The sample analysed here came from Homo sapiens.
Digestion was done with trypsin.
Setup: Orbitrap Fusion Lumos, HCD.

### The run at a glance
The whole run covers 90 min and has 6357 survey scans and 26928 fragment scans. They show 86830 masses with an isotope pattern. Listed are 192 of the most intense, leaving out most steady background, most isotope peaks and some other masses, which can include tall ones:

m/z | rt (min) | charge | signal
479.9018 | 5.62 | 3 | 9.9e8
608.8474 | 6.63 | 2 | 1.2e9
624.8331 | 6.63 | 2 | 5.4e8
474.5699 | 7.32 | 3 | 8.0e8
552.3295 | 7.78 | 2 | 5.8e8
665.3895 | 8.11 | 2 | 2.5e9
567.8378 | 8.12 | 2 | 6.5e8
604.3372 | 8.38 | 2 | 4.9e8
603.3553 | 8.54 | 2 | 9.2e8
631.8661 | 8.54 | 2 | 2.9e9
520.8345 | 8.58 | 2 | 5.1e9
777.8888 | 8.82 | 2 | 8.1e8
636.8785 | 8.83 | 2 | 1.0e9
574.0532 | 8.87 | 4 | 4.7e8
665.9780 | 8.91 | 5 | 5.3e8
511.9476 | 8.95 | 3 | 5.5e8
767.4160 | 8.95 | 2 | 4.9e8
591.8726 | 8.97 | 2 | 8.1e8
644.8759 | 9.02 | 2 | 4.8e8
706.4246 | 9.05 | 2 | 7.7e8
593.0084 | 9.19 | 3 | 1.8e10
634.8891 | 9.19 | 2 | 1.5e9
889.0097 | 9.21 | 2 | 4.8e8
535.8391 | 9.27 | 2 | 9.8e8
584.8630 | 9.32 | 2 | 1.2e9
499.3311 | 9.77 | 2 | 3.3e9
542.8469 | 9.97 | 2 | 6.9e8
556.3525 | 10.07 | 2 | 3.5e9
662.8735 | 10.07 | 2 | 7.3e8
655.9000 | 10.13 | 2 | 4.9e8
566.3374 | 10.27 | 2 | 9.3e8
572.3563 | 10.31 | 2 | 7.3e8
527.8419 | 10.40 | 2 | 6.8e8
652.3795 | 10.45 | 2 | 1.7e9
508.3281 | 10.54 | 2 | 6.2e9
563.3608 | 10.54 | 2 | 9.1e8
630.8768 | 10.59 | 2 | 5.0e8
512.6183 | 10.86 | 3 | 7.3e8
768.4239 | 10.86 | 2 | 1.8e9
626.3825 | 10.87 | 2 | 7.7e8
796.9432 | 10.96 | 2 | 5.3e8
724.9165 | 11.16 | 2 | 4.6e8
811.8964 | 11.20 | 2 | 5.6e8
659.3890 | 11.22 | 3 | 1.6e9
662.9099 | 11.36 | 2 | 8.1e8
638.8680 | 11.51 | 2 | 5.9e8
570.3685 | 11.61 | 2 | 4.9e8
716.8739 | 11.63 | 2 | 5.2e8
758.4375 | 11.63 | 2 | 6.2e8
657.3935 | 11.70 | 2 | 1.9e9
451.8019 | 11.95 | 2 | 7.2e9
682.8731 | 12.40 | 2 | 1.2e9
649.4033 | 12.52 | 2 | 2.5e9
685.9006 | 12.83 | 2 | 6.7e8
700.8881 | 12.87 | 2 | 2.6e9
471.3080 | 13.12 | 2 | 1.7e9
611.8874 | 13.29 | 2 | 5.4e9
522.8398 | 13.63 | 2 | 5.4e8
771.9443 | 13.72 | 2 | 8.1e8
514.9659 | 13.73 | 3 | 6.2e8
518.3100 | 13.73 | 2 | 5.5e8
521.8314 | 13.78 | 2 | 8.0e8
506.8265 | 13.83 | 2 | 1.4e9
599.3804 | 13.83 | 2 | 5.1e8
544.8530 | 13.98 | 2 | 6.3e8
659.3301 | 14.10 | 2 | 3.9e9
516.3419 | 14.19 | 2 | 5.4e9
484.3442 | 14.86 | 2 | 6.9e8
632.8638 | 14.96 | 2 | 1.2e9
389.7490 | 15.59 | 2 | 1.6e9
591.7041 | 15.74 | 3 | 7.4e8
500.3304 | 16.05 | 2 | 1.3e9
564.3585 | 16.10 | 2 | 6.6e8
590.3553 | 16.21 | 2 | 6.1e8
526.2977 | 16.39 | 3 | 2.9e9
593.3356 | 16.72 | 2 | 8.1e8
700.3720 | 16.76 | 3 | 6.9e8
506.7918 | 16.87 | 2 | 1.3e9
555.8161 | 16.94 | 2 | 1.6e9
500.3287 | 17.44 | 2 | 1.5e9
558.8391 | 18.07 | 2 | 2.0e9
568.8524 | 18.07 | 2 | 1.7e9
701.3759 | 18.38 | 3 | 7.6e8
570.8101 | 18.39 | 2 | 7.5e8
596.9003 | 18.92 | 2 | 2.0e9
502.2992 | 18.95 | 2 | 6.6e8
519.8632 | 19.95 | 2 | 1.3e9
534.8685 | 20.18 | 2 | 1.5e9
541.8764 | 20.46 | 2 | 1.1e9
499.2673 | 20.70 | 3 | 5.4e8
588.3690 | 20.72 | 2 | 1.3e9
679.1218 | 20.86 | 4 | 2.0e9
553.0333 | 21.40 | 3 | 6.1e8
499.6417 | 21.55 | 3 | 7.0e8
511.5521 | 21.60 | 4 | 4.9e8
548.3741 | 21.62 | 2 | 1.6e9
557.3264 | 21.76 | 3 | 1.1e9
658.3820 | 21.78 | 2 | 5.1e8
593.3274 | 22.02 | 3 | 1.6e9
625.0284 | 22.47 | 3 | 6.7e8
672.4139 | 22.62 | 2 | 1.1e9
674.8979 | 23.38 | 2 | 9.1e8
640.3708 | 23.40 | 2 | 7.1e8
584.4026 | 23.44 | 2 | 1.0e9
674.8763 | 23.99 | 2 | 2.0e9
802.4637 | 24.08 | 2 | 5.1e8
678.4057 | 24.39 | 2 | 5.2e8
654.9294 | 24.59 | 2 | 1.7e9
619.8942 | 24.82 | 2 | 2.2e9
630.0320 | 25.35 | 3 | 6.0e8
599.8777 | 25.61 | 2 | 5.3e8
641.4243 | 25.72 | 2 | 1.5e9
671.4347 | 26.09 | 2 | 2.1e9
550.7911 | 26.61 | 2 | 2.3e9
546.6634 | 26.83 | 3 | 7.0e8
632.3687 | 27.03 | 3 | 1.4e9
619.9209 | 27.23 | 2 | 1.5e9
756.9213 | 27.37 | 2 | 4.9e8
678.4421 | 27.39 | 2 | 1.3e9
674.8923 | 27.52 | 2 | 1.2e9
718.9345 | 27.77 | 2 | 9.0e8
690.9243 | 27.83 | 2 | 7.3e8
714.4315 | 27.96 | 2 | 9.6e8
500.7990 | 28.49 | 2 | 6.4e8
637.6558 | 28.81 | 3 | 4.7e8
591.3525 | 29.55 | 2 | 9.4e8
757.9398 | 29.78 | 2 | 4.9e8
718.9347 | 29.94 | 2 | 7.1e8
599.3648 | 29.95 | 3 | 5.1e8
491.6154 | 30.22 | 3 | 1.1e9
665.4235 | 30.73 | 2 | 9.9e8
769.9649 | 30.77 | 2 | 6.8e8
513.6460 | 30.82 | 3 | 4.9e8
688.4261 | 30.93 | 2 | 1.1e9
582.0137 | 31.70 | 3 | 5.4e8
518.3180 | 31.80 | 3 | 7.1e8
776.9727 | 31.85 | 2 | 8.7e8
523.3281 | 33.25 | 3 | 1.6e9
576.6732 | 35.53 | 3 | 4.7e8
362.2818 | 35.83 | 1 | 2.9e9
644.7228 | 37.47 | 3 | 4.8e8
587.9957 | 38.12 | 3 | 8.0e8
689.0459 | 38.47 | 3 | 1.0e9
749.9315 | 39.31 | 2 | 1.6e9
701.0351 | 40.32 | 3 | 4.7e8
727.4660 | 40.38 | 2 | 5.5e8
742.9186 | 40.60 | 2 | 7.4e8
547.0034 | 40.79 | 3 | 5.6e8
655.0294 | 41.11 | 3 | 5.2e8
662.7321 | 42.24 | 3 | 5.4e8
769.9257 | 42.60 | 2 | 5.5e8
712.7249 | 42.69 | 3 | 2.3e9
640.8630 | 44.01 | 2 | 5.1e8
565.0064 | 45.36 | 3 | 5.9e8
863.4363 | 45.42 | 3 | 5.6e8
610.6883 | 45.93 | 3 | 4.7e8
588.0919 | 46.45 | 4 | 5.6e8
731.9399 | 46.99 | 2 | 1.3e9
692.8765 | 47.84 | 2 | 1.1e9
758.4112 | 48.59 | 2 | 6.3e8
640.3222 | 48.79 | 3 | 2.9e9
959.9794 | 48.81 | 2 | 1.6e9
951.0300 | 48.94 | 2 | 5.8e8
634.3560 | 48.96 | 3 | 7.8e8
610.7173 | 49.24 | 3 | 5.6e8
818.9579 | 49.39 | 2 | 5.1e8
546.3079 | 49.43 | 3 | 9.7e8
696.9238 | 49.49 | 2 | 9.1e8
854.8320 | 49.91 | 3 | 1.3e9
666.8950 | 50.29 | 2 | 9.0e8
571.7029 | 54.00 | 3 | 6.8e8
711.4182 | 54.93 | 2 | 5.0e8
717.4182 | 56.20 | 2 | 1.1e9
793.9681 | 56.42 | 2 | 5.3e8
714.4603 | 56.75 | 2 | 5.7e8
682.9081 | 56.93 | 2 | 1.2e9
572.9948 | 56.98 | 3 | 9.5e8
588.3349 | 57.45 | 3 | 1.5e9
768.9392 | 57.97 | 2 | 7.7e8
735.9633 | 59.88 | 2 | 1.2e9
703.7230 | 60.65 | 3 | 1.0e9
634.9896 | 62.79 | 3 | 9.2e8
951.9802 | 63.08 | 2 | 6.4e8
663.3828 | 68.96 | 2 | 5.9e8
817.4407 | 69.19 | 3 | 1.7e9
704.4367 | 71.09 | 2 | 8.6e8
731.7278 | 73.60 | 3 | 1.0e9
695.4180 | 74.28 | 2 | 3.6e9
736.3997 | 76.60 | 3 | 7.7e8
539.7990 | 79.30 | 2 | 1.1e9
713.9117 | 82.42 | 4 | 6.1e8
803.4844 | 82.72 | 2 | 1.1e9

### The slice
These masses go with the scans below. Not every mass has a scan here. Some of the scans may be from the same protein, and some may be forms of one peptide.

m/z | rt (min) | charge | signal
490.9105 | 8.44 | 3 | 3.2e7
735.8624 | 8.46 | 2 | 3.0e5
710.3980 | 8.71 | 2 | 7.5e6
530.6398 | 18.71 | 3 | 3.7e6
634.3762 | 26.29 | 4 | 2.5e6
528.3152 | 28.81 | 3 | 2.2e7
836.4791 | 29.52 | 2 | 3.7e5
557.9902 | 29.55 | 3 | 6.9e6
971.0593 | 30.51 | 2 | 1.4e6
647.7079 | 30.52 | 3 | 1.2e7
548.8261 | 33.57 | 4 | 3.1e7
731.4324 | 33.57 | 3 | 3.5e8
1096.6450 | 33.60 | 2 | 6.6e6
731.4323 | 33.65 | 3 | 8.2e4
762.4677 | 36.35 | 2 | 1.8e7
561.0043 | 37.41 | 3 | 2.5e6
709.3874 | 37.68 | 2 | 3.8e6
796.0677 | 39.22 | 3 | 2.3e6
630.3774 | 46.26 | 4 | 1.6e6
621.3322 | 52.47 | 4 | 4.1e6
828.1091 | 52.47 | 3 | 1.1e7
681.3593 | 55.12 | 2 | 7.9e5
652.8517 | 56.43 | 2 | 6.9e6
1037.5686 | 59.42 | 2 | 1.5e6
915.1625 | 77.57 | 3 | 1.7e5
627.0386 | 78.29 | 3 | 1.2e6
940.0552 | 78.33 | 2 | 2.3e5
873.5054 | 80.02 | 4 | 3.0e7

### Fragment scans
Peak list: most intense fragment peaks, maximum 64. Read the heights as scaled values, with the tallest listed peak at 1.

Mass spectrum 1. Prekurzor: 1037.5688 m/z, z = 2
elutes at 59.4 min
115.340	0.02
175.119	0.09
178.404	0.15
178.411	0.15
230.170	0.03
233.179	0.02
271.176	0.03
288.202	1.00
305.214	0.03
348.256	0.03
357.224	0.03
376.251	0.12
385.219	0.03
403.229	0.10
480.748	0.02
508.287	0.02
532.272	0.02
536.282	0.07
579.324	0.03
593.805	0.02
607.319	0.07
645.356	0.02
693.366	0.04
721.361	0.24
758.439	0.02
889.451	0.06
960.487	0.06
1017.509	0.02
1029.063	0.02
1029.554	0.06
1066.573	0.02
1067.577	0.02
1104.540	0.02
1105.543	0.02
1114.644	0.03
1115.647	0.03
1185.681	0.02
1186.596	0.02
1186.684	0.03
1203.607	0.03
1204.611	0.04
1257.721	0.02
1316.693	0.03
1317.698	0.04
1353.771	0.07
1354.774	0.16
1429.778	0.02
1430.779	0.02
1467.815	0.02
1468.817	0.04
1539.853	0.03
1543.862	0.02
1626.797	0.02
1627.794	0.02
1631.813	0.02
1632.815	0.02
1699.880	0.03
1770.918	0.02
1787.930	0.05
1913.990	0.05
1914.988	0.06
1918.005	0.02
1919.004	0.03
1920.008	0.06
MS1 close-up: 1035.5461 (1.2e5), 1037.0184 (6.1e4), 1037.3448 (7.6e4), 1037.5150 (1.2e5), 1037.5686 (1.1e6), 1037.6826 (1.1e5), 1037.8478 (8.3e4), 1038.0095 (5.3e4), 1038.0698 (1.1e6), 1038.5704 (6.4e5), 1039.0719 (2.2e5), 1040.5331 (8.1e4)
Assigned peaks: y1 +R at 175.119 | y2 +L at 288.202 | y3 +N[Deamidated] at 403.229 | y4 +E at 532.272 | y5 +L at 645.356 | y6 +L at 758.439 | y10 at 1114.644 | y11 +A at 1185.681 | y13 +PA at 1353.771 | y14 +N at 1467.815 | b1 +[TMTpro]-A at 376.251 | b2 +C[Carbamidomethyl] at 536.282 | b3 +A at 607.319 | b4 +N at 721.361 | b6 +PA at 889.451 | b7 +A at 960.487 | b8 +G at 1017.509 | b9 +S at 1104.540 | b10 +V at 1203.607 | b11 +I at 1316.693 | b12 +L at 1429.778 | y2-NH3 at 271.176 | y3-H2O at 385.219 | a1 at 348.256 | a2 at 508.287 | a3 at 579.324 | a4 at 693.366 | cleaved tag at 305.214 | b9+i at 1105.543 | y10+i at 1115.647 | b10+i at 1204.611 | b11+i at 1317.698 | b12+i at 1430.779
Possible identities: {"[TMTpro]-AC[Carbamidomethyl]ANPAAGSVILLEN[Deamidated]LR": "99%"}

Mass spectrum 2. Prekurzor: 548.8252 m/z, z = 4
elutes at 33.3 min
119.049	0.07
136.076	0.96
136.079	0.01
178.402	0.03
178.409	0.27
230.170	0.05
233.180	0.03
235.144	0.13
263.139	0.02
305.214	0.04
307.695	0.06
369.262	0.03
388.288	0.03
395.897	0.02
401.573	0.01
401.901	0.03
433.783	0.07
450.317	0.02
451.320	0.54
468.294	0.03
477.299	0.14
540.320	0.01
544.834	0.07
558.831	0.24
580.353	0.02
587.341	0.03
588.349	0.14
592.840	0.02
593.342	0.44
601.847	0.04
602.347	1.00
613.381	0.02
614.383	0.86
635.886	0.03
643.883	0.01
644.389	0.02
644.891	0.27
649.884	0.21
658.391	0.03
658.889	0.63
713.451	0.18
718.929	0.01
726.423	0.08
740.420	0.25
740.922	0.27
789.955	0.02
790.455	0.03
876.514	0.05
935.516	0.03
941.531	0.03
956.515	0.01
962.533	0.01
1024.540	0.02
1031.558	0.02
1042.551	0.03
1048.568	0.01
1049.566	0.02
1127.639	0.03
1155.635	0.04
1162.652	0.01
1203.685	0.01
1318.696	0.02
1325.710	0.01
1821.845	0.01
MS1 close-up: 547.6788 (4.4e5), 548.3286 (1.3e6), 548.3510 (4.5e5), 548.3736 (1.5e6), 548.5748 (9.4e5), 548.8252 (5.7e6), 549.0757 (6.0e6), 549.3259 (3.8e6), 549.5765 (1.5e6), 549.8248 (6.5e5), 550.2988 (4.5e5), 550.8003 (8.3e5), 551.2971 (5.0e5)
Assigned peaks: y1 +K[TMTpro] at 451.320 | y2 +Y at 614.383 | y2²⁺ at 307.695 | y3 +V at 713.451 | y4 +Y at 876.514 | b1²⁺ +[TMTpro]-K[TMTpro] at 369.262 | b2²⁺ +E at 433.783 | b3²⁺ +S at 477.299 | b4²⁺ +Y at 558.831 | b5 +S at 1203.685 | b5²⁺ at 602.347 | b6²⁺ +I at 658.889 | b7²⁺ +Y at 740.420 | b8²⁺ +V at 789.955 | b3-H2O²⁺ at 468.294 | b5-H2O²⁺ at 593.342 | b6-H2O²⁺ at 649.884 | internal YV-CO at 235.144 | internal YV at 263.139 | immonium Y at 136.076 | cleaved tag at 305.214 | b7²⁺+i at 740.922 | b8²⁺+i at 790.455
Possible identities: {"[TMTpro]-K[TMTpro]ESYSIYVYK[TMTpro]": "99%"}

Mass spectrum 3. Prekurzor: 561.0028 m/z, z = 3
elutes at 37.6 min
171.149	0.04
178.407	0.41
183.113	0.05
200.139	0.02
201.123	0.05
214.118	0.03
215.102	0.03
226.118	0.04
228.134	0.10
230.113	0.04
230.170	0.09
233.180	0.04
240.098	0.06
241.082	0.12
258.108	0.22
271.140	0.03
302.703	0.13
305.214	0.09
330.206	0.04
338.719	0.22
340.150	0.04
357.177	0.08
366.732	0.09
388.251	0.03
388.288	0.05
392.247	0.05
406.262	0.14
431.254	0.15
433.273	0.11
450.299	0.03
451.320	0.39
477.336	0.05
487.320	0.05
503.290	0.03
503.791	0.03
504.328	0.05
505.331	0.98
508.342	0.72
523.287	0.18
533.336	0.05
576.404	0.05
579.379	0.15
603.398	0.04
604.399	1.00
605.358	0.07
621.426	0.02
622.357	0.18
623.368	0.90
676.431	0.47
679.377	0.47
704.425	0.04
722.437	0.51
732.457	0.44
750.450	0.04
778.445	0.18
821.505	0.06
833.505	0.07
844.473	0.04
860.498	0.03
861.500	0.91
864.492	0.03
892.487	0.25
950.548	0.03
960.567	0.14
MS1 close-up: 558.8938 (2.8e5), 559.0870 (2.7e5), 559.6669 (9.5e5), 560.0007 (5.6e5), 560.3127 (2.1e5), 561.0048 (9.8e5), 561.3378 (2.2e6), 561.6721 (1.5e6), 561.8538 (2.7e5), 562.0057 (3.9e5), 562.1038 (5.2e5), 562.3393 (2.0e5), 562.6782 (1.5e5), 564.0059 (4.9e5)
Assigned peaks: y1 +K[TMTpro] at 451.320 | y2 +Q at 579.379 | y3 +P at 676.431 | y3²⁺ at 338.719 | b1 +[TMTpro]-S at 392.247 | b2 +M at 523.287 | b3 +V at 622.357 | b4 +G at 679.377 | b5 +V at 778.445 | b6 +N at 892.487 | y3-NH3²⁺ at 330.206 | a5 at 750.450 | a6 at 864.492 | internal GVN at 271.140 | cleaved tag at 305.214
Possible identities: {"[TMTpro]-SMVGVNLPQK[TMTpro]": "99%"}

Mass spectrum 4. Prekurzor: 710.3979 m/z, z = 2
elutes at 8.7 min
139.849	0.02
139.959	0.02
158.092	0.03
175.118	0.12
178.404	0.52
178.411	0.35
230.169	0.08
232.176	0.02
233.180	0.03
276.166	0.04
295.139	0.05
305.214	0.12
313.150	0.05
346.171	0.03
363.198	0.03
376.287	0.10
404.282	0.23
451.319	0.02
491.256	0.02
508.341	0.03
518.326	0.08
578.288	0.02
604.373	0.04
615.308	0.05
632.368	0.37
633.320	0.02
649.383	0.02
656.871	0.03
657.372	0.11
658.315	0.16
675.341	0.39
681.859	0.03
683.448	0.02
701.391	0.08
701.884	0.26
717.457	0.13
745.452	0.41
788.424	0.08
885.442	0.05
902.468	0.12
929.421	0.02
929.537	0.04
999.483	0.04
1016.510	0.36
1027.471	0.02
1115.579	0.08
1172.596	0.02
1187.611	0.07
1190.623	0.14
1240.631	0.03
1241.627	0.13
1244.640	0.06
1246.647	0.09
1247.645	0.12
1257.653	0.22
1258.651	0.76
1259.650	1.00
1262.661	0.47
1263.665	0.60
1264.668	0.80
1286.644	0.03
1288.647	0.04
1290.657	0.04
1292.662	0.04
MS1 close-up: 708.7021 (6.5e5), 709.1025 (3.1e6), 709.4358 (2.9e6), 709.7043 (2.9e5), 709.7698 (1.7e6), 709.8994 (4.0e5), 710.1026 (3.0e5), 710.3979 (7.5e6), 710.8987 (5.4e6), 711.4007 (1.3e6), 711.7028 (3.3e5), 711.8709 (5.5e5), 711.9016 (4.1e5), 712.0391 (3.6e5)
Assigned peaks: y1 +R at 175.118 | y2 +T at 276.166 | y3 +S at 363.198 | y4 +Q at 491.256 | y5 +S at 578.288 | y6 +P at 675.341 | y7 +I at 788.424 | y8 +N at 902.468 | y9 +N at 1016.510 | b1 +[TMTpro]-V at 404.282 | b2 +N at 518.326 | b3 +N at 632.368 | b4 +I at 745.452 | b6 +PS at 929.537 | y1-NH3 at 158.092 | y3-NH3 at 346.171 | y6-NH3 at 658.315 | y8-NH3 at 885.442 | y9-NH3 at 999.483 | a1 at 376.287 | a3 at 604.373 | a4 at 717.457 | prec-H2O²⁺ at 701.391 | prec-NH3²⁺ at 701.884 | internal PSQ-H2O at 295.139 | internal PSQ at 313.150 | cleaved tag at 305.214
Possible identities: {"[TMTpro]-VNNIPSQSTR": "99%"}

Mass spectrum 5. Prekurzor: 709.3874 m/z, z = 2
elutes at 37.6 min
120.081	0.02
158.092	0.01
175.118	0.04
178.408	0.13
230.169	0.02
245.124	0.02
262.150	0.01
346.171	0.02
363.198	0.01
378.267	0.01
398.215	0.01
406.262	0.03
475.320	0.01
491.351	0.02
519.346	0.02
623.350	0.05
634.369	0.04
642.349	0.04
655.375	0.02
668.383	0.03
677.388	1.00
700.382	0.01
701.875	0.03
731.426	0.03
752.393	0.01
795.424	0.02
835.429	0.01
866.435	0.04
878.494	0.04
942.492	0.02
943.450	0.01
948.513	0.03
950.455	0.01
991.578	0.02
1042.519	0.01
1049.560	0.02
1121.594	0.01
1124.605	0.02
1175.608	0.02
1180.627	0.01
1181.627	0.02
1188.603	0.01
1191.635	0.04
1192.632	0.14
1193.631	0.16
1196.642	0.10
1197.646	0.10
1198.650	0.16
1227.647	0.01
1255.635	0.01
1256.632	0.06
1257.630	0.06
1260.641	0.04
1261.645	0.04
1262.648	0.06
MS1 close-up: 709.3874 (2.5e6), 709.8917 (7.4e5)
Assigned peaks: y1 +R at 175.118 | y2 +S at 262.150 | y3 +T at 363.198 | y5 +FI at 623.350 | y6 +E at 752.393 | b1 +[TMTpro]-T at 406.262 | b2 +L at 519.346 | b4 +M[Oxidation]E at 795.424 | b5 +F at 942.492 | y1-NH3 at 158.092 | y2-NH3 at 245.124 | y3-NH3 at 346.171 | y7-CH4SO at 835.429 | y8-CH4SO at 948.513 | b4-CH4SO at 731.426 | b5-CH4SO at 878.494 | b6-CH4SO at 991.578 | a1 at 378.267 | a2 at 491.351 | prec-CH4SO²⁺ at 677.388 | prec-H2O²⁺ at 700.382 | immonium F at 120.081
Possible identities: {"[TMTpro]-TLM[Oxidation]EFITSR": "90%"}

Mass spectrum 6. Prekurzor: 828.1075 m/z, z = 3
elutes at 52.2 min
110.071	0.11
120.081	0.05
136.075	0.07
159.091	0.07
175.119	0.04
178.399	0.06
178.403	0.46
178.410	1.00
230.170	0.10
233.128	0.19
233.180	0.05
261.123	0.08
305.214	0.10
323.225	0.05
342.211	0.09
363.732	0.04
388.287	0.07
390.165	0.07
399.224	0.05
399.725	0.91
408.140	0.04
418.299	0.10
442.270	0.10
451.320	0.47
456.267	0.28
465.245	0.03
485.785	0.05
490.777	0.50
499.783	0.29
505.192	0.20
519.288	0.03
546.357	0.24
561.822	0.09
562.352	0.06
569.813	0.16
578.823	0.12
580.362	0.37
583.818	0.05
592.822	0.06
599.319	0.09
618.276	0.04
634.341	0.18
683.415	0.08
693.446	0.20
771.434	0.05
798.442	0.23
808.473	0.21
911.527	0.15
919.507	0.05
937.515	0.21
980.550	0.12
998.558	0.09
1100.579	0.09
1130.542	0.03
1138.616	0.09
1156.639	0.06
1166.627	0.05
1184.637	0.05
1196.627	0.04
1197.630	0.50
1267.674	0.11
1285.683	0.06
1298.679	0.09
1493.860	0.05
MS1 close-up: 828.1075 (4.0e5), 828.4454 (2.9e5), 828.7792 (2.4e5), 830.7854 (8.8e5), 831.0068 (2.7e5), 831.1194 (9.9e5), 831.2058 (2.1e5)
Assigned peaks: y1 +K[TMTpro] at 451.320 | y2 +E at 580.362 | y3 +I at 693.446 | y4 +D at 808.473 | y5 +E at 937.515 | y6 +Y at 1100.579 | y7 +P at 1197.630 | y7²⁺ at 599.319 | y8 +T at 1298.679 | b1 +[TMTpro]-L at 418.299 | b2 +Q at 546.357 | b3 +H at 683.415 | b3²⁺ at 342.211 | b4 +D at 798.442 | b4²⁺ at 399.725 | b5 +L at 911.527 | b5²⁺ at 456.267 | b6 +S at 998.558 | b6²⁺ at 499.783 | b7 +W at 1184.637 | b7²⁺ at 592.822 | b8 +T at 1285.683 | y2-H2O at 562.352 | y5-H2O at 919.507 | b6-H2O at 980.550 | b6-H2O²⁺ at 490.777 | b7-H2O at 1166.627 | b7-H2O²⁺ at 583.818 | b8-H2O at 1267.674 | b8-H2O²⁺ at 634.341 | a7 at 1156.639 | internal PY-CO at 233.128 | internal PY at 261.123 | internal PYE at 390.165 | internal YED at 408.140 | internal PYED at 505.192 | internal PYEDI at 618.276 | immonium H at 110.071 | immonium Y at 136.075 | immonium W at 159.091 | cleaved tag at 305.214
Possible identities: {"[TMTpro]-LQHDLSWTPYEDIEK[TMTpro]": "99%"}

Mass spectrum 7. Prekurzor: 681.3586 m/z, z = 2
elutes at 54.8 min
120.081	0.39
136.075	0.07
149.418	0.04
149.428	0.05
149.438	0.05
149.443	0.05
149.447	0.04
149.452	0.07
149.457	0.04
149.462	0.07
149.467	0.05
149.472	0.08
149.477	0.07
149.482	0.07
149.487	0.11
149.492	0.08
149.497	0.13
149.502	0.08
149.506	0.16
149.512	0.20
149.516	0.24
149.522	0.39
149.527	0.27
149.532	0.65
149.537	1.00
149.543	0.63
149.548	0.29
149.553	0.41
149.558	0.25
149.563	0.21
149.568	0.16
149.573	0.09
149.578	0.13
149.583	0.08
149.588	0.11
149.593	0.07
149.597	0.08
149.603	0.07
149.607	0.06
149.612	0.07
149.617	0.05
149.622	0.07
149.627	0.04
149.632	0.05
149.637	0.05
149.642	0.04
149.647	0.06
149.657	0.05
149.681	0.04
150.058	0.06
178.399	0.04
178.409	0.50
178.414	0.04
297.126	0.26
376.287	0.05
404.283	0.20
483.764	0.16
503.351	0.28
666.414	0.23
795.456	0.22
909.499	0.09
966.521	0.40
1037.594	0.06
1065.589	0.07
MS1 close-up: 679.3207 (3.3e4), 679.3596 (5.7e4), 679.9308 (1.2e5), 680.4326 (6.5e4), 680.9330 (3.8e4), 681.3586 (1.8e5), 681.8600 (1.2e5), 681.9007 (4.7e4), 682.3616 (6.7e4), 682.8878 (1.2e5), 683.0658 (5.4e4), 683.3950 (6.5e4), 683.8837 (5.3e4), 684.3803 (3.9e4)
Assigned peaks: y1 +M at 150.058 | y2 +F at 297.126 | b1 +[TMTpro]-V at 404.283 | b2 +V at 503.351 | b3 +Y at 666.414 | b4 +E at 795.456 | b5 +N at 909.499 | b6 +G at 966.521 | b7 +V at 1065.589 | a1 at 376.287 | a7 at 1037.594 | immonium F at 120.081 | immonium Y at 136.075
Possible identities: {"[TMTpro]-VVYENGVFM": "99%"}

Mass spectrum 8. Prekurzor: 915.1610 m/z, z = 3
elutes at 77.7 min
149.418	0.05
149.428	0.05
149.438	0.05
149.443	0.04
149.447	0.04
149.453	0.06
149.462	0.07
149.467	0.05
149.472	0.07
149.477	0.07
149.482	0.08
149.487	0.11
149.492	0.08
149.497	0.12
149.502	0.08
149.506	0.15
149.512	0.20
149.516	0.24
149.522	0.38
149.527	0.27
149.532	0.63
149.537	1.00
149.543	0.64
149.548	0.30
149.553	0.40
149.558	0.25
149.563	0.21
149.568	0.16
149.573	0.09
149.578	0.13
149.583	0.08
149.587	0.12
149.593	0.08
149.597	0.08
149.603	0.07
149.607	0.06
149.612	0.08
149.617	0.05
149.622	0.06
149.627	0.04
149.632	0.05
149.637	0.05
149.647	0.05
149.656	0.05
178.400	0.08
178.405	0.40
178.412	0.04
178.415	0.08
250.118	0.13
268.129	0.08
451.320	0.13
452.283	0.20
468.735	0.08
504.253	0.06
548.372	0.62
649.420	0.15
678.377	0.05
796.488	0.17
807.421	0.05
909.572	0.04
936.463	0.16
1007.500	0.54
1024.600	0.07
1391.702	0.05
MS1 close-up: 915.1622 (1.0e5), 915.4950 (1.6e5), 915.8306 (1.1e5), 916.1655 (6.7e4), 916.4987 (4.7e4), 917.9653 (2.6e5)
Assigned peaks: y1 +K[TMTpro] at 451.320 | y2 +P at 548.372 | y3 +T at 649.420 | y4 +F at 796.488 | y5 +L at 909.572 | y6 +N[Deamidated] at 1024.600 | b1 +[TMTpro]-F at 452.283 | b3 +PE at 678.377 | b4 +E at 807.421 | b5 +E at 936.463 | b6 +A at 1007.500 | b10 at 1391.702
Possible identities: {"[TMTpro]-FPEEEAPSTVLSQN[Deamidated]LFTPK[TMTpro]": "98%"}

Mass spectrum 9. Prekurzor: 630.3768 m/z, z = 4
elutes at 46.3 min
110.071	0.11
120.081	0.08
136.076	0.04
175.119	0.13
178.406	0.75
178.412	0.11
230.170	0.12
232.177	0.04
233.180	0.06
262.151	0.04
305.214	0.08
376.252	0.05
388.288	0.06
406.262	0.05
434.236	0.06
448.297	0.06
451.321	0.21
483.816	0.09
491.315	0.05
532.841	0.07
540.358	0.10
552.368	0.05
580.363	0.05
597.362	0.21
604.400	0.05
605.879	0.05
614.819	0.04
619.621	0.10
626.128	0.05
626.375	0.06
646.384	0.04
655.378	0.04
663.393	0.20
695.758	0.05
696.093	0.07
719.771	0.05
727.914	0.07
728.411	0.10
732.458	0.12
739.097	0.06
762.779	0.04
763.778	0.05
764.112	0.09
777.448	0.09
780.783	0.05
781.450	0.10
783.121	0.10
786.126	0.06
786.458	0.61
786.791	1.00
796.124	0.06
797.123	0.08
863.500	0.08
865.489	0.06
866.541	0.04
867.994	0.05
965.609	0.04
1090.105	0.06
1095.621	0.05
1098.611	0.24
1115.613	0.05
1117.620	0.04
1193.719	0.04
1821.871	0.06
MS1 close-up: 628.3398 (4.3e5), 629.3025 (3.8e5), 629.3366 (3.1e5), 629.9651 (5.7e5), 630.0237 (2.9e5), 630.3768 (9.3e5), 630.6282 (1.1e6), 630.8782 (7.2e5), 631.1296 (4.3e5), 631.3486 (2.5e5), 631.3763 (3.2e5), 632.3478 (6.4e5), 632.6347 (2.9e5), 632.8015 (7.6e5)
Assigned peaks: y1 +R at 175.119 | y2 +S at 262.151 | y4 +AT at 434.236 | y5 +K[TMTpro] at 866.541 | y6 +V at 965.609 | y7²⁺ +V at 532.841 | y8 +E at 1193.719 | y8²⁺ at 597.362 | b3²⁺ +[TMTpro]-GTK[TMTpro] at 448.297 | b4²⁺ +A at 483.816 | b5²⁺ +L at 540.358 | b6²⁺ +M at 605.879 | b7²⁺ +D at 663.393 | b8²⁺ +E at 727.914 | b9²⁺ +V at 777.448 | b11³⁺ +VK[TMTpro] at 695.758 | cleaved tag at 305.214 | b11³⁺+i at 696.093 | b8²⁺+i at 728.411
Possible identities: {"[TMTpro]-GTK[TMTpro]ALMDEVVK[TMTpro]ATSR": "99%"}

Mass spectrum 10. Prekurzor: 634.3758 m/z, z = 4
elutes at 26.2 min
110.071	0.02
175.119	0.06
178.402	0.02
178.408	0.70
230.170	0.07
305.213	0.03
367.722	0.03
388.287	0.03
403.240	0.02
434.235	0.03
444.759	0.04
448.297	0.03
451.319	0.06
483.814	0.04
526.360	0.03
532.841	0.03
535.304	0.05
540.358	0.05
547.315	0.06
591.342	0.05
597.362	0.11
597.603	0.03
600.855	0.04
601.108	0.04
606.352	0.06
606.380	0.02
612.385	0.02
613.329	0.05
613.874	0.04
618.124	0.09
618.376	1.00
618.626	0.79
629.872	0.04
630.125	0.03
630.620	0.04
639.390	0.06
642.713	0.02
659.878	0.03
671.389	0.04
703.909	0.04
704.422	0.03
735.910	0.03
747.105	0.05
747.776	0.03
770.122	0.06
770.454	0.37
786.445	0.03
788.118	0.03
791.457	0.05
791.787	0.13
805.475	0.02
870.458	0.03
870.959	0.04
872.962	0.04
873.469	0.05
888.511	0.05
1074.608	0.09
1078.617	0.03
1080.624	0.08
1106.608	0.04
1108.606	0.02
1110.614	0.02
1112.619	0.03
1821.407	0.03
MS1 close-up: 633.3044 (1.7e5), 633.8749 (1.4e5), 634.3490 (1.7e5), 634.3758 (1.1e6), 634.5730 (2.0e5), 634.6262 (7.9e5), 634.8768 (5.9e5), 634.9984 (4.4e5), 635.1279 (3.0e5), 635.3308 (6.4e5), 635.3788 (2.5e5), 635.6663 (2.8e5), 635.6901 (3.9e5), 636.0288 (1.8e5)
Against scan 9, the neutral mass is about 16.00 Da heavier. The peaks in common include scan 9's b3²⁺, b4²⁺, b5²⁺, y1, y4, y7²⁺ and y8²⁺. Shifted by that mass, divided by the ion's charge: that scan's b6²⁺ to 613.874, b7²⁺ to 671.389, b8²⁺ to 735.910.
Assigned peaks: y1 +R at 175.119 | y4 +ATS at 434.235 | y7²⁺ +VVK[TMTpro] at 532.841 | y8²⁺ +E at 597.362 | b3²⁺ +[TMTpro]-GTK[TMTpro] at 448.297 | b4²⁺ +A at 483.814 | b5²⁺ +L at 540.358 | b6²⁺ +M[Oxidation] at 613.874 | b7²⁺ +D at 671.389 | b8²⁺ +E at 735.910 | y14-NH3²⁺ at 1078.617 | prec-CH4SO⁴⁺ at 618.376 | prec-H2O⁴⁺ at 629.872 | prec-NH3⁴⁺ at 630.125 | cleaved tag at 305.213 | prec-CH4SO⁴⁺+i at 618.626
Possible identities: {"[TMTpro]-GTK[TMTpro]ALM[Oxidation]DEVVK[TMTpro]ATSR": "90%"}

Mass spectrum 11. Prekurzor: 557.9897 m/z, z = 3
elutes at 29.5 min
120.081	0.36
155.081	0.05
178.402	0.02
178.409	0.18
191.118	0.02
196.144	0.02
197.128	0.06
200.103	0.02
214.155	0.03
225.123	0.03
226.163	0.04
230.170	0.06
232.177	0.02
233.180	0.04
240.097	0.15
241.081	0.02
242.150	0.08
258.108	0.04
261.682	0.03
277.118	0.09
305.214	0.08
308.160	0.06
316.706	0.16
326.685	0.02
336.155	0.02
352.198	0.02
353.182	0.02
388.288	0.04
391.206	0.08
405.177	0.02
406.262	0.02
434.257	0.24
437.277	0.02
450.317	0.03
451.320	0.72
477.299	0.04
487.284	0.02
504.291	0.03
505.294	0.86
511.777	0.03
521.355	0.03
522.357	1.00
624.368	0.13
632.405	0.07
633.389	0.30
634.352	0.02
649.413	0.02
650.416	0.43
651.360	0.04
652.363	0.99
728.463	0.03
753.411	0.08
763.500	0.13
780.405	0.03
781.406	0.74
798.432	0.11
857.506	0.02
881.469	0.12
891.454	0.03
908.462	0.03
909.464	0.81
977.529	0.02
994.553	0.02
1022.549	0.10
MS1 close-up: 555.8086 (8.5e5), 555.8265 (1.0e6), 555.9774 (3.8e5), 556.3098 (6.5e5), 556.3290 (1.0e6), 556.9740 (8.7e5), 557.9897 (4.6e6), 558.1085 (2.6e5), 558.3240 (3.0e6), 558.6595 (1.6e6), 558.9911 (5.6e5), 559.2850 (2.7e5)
Assigned peaks: y1 +K[TMTpro] at 451.320 | y1²⁺ at 226.163 | y2 +A at 522.357 | y2²⁺ at 261.682 | y3 +Q at 650.416 | y4 +L at 763.500 | b1 +[TMTpro]-E at 434.257 | b2 +A at 505.294 | b3 +F at 652.363 | b4 +E at 781.406 | b5 +Q at 909.464 | b6 +L at 1022.549 | y3-H2O at 632.405 | y3-NH3 at 633.389 | b2-H2O at 487.284 | b3-H2O at 634.352 | b5-H2O at 891.454 | a1 at 406.262 | a2 at 477.299 | a3 at 624.368 | a4 at 753.411 | a5 at 881.469 | a6 at 994.553 | internal QA at 200.103 | internal QL-CO at 214.155 | internal EQ-H2O at 240.097 | internal QL at 242.150 | internal EQ at 258.108 | internal FE at 277.118 | internal FEQ at 405.177 | immonium F at 120.081 | cleaved tag at 305.214
Possible identities: {"[TMTpro]-EAFEQLQAK[TMTpro]": "99%"}

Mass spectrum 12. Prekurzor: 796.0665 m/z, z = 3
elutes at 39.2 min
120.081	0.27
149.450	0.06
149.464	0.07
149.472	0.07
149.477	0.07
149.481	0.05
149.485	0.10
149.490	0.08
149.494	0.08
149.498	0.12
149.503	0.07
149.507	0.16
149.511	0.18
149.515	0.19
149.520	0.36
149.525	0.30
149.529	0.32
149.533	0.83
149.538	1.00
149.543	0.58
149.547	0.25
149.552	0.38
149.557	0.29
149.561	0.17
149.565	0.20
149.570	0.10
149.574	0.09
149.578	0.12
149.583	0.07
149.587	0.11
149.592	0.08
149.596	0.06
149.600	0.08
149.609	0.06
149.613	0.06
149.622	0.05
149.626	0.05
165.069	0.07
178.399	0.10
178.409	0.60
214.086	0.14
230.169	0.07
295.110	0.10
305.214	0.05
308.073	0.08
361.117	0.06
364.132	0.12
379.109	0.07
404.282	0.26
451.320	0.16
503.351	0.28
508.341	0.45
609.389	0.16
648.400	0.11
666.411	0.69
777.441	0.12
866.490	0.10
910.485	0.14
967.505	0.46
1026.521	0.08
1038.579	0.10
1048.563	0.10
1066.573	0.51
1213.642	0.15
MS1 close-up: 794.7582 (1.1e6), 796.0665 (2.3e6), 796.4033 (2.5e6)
Compared with scan 7, this peptide measures about 1024.48 Da heavier. Recurring here: scan 7's b1, b2 and b3.
Assigned peaks: y1 +K[TMTpro] at 451.320 | y2 +G at 508.341 | y3 +T at 609.389 | y6 +AEG at 866.490 | y7 +C[Carbamidomethyl] at 1026.521 | b1 +[TMTpro]-V at 404.282 | b2 +V at 503.351 | b3 +Y at 666.411 | b5 +EN[Deamidated] at 910.485 | b6 +G at 967.505 | b7 +V at 1066.573 | b8 +F at 1213.642 | b3-H2O at 648.400 | b4-H2O at 777.441 | b7-H2O at 1048.563 | a7 at 1038.579 | internal C[Carbamidomethyl]AE at 361.117 | internal M[Oxidation]C[Carbamidomethyl]A at 379.109 | immonium F at 120.081 | cleaved tag at 305.214
Possible identities: {"[TMTpro]-VVYEN[Deamidated]GVFM[Oxidation]C[Carbamidomethyl]AEGTGK[TMTpro]": "95%"}

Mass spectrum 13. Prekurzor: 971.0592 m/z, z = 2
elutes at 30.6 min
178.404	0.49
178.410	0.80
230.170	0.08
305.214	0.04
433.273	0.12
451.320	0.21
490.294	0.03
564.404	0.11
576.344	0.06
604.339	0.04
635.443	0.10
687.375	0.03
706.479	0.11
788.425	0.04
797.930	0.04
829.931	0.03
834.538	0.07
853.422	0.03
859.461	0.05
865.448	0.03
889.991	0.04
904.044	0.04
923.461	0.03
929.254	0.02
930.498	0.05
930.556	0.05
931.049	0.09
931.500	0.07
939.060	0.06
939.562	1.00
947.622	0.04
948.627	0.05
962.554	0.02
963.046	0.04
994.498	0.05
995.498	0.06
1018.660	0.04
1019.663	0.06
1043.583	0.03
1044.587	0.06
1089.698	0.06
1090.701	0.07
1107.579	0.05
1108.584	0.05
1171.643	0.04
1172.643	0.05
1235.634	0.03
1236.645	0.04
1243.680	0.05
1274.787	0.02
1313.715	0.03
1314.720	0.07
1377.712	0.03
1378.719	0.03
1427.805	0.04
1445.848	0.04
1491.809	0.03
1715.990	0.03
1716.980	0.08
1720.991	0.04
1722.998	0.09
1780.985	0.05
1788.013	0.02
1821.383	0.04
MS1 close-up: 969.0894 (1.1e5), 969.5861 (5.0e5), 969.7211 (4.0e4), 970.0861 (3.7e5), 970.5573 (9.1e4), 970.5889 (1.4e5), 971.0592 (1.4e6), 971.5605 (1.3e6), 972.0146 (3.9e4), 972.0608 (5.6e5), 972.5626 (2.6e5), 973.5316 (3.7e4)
Assigned peaks: y1 +K[TMTpro] at 451.320 | y2 +L at 564.404 | y3 +A at 635.443 | y4 +A at 706.479 | y5 +Q at 834.538 | y6 +L at 947.622 | y7 +A at 1018.660 | y8 +A at 1089.698 | b1 +[TMTpro]-Q at 433.273 | b2 +G at 490.294 | b3 +N at 604.339 | b6 +M[Oxidation]TA at 923.461 | b7 +A at 994.498 | b8 +L at 1107.579 | b9 +Q at 1235.634 | b11 +AA at 1377.712 | y12-NH3 at 1491.809 | b4-CH4SO at 687.375 | b5-CH4SO at 788.425 | b6-CH4SO at 859.461 | b7-CH4SO at 930.498 | b8-CH4SO at 1043.583 | b9-CH4SO at 1171.643 | b11-CH4SO at 1313.715 | a3 at 576.344 | prec-CH4SO²⁺ at 939.060 | prec-NH3²⁺ at 962.554 | cleaved tag at 305.214 | y6+i at 948.627 | b7+i at 995.498 | y7+i at 1019.663 | y8+i at 1090.701 | b8+i at 1108.584 | b9-CH4SO+i at 1172.643 | b9+i at 1236.645 | b11+i at 1378.719
Possible identities: {"[TMTpro]-QGNM[Oxidation]TAALQAALK[TMTpro]": "99%"}

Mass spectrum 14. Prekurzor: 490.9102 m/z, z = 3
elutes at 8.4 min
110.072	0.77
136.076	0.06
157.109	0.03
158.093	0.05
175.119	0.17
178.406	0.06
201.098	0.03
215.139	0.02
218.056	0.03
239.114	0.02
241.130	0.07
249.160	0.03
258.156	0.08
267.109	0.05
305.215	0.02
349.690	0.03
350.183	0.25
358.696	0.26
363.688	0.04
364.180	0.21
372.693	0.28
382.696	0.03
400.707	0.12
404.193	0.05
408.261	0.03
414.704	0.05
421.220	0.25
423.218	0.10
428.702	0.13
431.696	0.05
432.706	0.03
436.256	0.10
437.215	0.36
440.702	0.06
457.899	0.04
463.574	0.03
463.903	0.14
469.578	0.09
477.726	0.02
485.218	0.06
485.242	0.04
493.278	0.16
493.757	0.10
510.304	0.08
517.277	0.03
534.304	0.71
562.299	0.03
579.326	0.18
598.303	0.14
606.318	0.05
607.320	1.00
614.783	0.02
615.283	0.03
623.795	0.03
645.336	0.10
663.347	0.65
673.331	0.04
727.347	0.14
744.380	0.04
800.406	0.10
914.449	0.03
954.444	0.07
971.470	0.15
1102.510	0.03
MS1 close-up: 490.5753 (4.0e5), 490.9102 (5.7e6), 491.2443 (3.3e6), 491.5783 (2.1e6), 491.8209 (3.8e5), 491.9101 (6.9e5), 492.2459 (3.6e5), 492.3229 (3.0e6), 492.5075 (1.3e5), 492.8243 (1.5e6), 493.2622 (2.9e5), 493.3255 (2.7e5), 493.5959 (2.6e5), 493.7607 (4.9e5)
Assigned peaks: y1 +R at 175.119 | y3 +YM[Oxidation] at 485.218 | y4 +L at 598.303 | y5 +E at 727.347 | y5²⁺ at 364.180 | y6²⁺ +H at 432.706 | b1 +[TMTpro]-M at 436.256 | b2 +G at 493.278 | b3 +N at 607.320 | b4 +H at 744.380 | b4²⁺ at 372.693 | b5²⁺ +E at 437.215 | b6²⁺ +L at 493.757 | y1-H2O at 157.109 | y1-NH3 at 158.093 | y2-CH4SO at 258.156 | y3-CH4SO at 421.220 | y4-CH4SO at 534.304 | y5-CH4SO at 663.347 | y6-CH4SO at 800.406 | y6-CH4SO²⁺ at 400.707 | y7-CH4SO at 914.449 | y8-CH4SO at 971.470 | b4-H2O²⁺ at 363.688 | b5-NH3²⁺ at 428.702 | a1 at 408.261 | a3 at 579.326 | prec-CH4SO³⁺ at 469.578 | internal HE-CO at 239.114 | internal HE at 267.109 | immonium H at 110.072 | immonium Y at 136.076 | cleaved tag at 305.215
Possible identities: {"[TMTpro]-MGNHELYM[Oxidation]R": "99%"}

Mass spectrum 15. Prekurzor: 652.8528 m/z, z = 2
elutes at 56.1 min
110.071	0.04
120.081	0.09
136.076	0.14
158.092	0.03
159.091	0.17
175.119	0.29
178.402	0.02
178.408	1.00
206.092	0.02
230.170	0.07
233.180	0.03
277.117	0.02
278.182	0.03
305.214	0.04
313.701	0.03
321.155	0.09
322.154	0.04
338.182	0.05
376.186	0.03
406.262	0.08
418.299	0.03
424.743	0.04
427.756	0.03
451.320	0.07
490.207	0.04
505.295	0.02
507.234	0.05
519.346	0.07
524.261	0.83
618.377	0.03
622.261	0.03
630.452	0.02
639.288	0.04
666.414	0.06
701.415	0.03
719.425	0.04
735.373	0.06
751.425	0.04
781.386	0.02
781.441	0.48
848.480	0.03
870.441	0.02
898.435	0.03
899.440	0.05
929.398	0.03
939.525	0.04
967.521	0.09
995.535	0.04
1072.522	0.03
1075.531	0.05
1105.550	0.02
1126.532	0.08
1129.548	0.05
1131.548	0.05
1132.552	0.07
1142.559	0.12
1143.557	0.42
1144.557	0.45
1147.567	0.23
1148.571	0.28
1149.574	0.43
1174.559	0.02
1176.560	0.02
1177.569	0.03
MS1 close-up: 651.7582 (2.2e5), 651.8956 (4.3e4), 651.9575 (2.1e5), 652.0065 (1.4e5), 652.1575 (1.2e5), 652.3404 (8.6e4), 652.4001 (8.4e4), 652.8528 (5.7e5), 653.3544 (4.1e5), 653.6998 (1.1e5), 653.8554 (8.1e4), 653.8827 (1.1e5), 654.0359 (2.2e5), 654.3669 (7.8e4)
Assigned peaks: y1 +R at 175.119 | y2 +Y at 338.182 | y3 +W at 524.261 | y4 +D at 639.288 | y6 +LF at 899.440 | b1 +[TMTpro]-T at 406.262 | b2 +L at 519.346 | b3 +F at 666.414 | b4 +D at 781.441 | b5 +W at 967.521 | y1-NH3 at 158.092 | y2-NH3 at 321.155 | y3-NH3 at 507.234 | y4-NH3 at 622.261 | a5 at 939.525 | internal LFD at 376.186 | immonium F at 120.081 | immonium Y at 136.076 | immonium W at 159.091 | cleaved tag at 305.214
Possible identities: {"[TMTpro]-TLFDWYR": "99%"}

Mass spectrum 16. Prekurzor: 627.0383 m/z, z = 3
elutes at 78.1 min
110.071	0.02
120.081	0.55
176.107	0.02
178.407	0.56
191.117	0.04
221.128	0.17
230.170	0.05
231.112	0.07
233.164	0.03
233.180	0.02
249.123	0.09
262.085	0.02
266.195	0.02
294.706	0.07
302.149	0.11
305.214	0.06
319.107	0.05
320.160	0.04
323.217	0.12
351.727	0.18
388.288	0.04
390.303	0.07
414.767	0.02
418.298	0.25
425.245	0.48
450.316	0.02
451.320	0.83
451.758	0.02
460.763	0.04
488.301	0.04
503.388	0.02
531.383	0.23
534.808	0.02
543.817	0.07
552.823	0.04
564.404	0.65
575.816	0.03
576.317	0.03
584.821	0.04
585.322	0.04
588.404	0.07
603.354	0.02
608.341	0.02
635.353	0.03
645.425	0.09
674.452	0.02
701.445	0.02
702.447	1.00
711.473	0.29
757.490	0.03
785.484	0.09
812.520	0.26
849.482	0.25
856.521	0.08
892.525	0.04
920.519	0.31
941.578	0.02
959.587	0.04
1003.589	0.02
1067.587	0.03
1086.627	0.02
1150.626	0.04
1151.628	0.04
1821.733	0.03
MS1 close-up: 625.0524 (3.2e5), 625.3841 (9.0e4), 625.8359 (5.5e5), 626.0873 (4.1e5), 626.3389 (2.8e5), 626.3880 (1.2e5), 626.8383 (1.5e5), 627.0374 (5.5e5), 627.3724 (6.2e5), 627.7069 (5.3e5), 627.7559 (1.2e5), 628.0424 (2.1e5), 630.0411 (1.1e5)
Assigned peaks: y1 +K[TMTpro] at 451.320 | y2 +L at 564.404 | y3 +F at 711.473 | y4 +T at 812.520 | y5 +F at 959.587 | b1 +[TMTpro]-I at 418.298 | b2 +I at 531.383 | b3 +G at 588.404 | b4 +G at 645.425 | b5 +G at 702.447 | b6 +M[Oxidation] at 849.482 | b7 +A at 920.519 | b8 +F at 1067.587 | y5-H2O at 941.578 | b6-CH4SO at 785.484 | b7-CH4SO at 856.521 | b8-CH4SO at 1003.589 | b9-H2O at 1150.626 | a1 at 390.303 | a2 at 503.388 | a5 at 674.452 | a7 at 892.525 | internal FT-CO at 221.128 | internal FT-H2O at 231.112 | internal FT at 249.123 | internal GGM[Oxidation] at 262.085 | internal AFT-H2O at 302.149 | internal GGGM[Oxidation] at 319.107 | internal AFT at 320.160 | immonium F at 120.081 | cleaved tag at 305.214 | b9-H2O+i at 1151.628
Possible identities: {"[TMTpro]-IIGGGM[Oxidation]AFTFLK[TMTpro]": "99%"}

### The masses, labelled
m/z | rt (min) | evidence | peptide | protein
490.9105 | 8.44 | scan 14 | [TMTpro]-MGNHELYM[Oxidation]R | EZR (or a close relative)
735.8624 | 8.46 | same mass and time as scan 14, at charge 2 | [TMTpro]-MGNHELYM[Oxidation]R | EZR (or a close relative)
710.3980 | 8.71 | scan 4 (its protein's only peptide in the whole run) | [TMTpro]-VNNIPSQSTR | BRCA1 (rests on one peptide)
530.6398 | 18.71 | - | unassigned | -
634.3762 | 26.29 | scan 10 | [TMTpro]-GTK[TMTpro]ALM[Oxidation]DEVVK[TMTpro]ATSR | PGK1
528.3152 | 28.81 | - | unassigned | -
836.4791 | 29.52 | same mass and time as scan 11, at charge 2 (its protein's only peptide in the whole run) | [TMTpro]-EAFEQLQAK[TMTpro] | ZWINT (rests on one peptide)
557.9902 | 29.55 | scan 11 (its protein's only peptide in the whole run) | [TMTpro]-EAFEQLQAK[TMTpro] | ZWINT (rests on one peptide)
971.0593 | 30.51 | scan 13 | [TMTpro]-QGNM[Oxidation]TAALQAALK[TMTpro] | ARPC5
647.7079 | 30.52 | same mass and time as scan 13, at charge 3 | [TMTpro]-QGNM[Oxidation]TAALQAALK[TMTpro] | ARPC5
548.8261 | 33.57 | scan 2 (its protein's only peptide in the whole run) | [TMTpro]-K[TMTpro]ESYSIYVYK[TMTpro] | H2BC17 (or a close relative) (rests on one peptide)
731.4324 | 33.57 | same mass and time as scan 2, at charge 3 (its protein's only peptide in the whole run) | [TMTpro]-K[TMTpro]ESYSIYVYK[TMTpro] | H2BC17 (or a close relative) (rests on one peptide)
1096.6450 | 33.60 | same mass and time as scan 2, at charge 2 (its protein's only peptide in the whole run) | [TMTpro]-K[TMTpro]ESYSIYVYK[TMTpro] | H2BC17 (or a close relative) (rests on one peptide)
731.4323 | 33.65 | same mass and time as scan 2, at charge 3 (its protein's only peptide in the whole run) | [TMTpro]-K[TMTpro]ESYSIYVYK[TMTpro] | H2BC17 (or a close relative) (rests on one peptide)
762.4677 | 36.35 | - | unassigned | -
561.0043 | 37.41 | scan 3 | [TMTpro]-SMVGVNLPQK[TMTpro] | PGK1
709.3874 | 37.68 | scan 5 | [TMTpro]-TLM[Oxidation]EFITSR | FRYL
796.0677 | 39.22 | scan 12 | [TMTpro]-VVYEN[Deamidated]GVFM[Oxidation]C[Carbamidomethyl]AEGTGK[TMTpro] | DPYSL5
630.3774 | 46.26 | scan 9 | [TMTpro]-GTK[TMTpro]ALMDEVVK[TMTpro]ATSR | PGK1
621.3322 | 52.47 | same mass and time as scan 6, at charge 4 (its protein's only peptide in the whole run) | [TMTpro]-LQHDLSWTPYEDIEK[TMTpro] | C1orf50 (rests on one peptide)
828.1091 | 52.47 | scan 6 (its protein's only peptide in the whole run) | [TMTpro]-LQHDLSWTPYEDIEK[TMTpro] | C1orf50 (rests on one peptide)
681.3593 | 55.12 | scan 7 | [TMTpro]-VVYENGVFM | DPYSL5
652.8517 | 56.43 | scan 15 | [TMTpro]-TLFDWYR | FRYL
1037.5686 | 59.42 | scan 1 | [TMTpro]-AC[Carbamidomethyl]ANPAAGSVILLEN[Deamidated]LR | PGK1
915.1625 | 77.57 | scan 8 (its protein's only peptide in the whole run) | [TMTpro]-FPEEEAPSTVLSQN[Deamidated]LFTPK[TMTpro] | RPN2 (rests on one peptide)
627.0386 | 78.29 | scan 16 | [TMTpro]-IIGGGM[Oxidation]AFTFLK[TMTpro] | PGK1
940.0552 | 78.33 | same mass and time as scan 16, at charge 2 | [TMTpro]-IIGGGM[Oxidation]AFTFLK[TMTpro] | PGK1
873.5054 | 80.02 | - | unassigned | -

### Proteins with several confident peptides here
- Scans 1, 3, 9, 10 and 16: 4 peptides of Phosphoglycerate kinase 1 (PGK1, P00558). These scans cover residues 107-123, 175-184, 235-246 and 351-365 of its 417 residues.
- Scans 5 and 15: 2 peptides of Protein furry homolog-like (FRYL, O94915). These scans cover residues 77-83 and 1752-1760 of its 3013 residues.
- Scans 7 and 12: 2 peptides of Dihydropyrimidinase-related protein 5 (DPYSL5, Q9BPU6). These scans cover residues 445-460 of its 564 residues.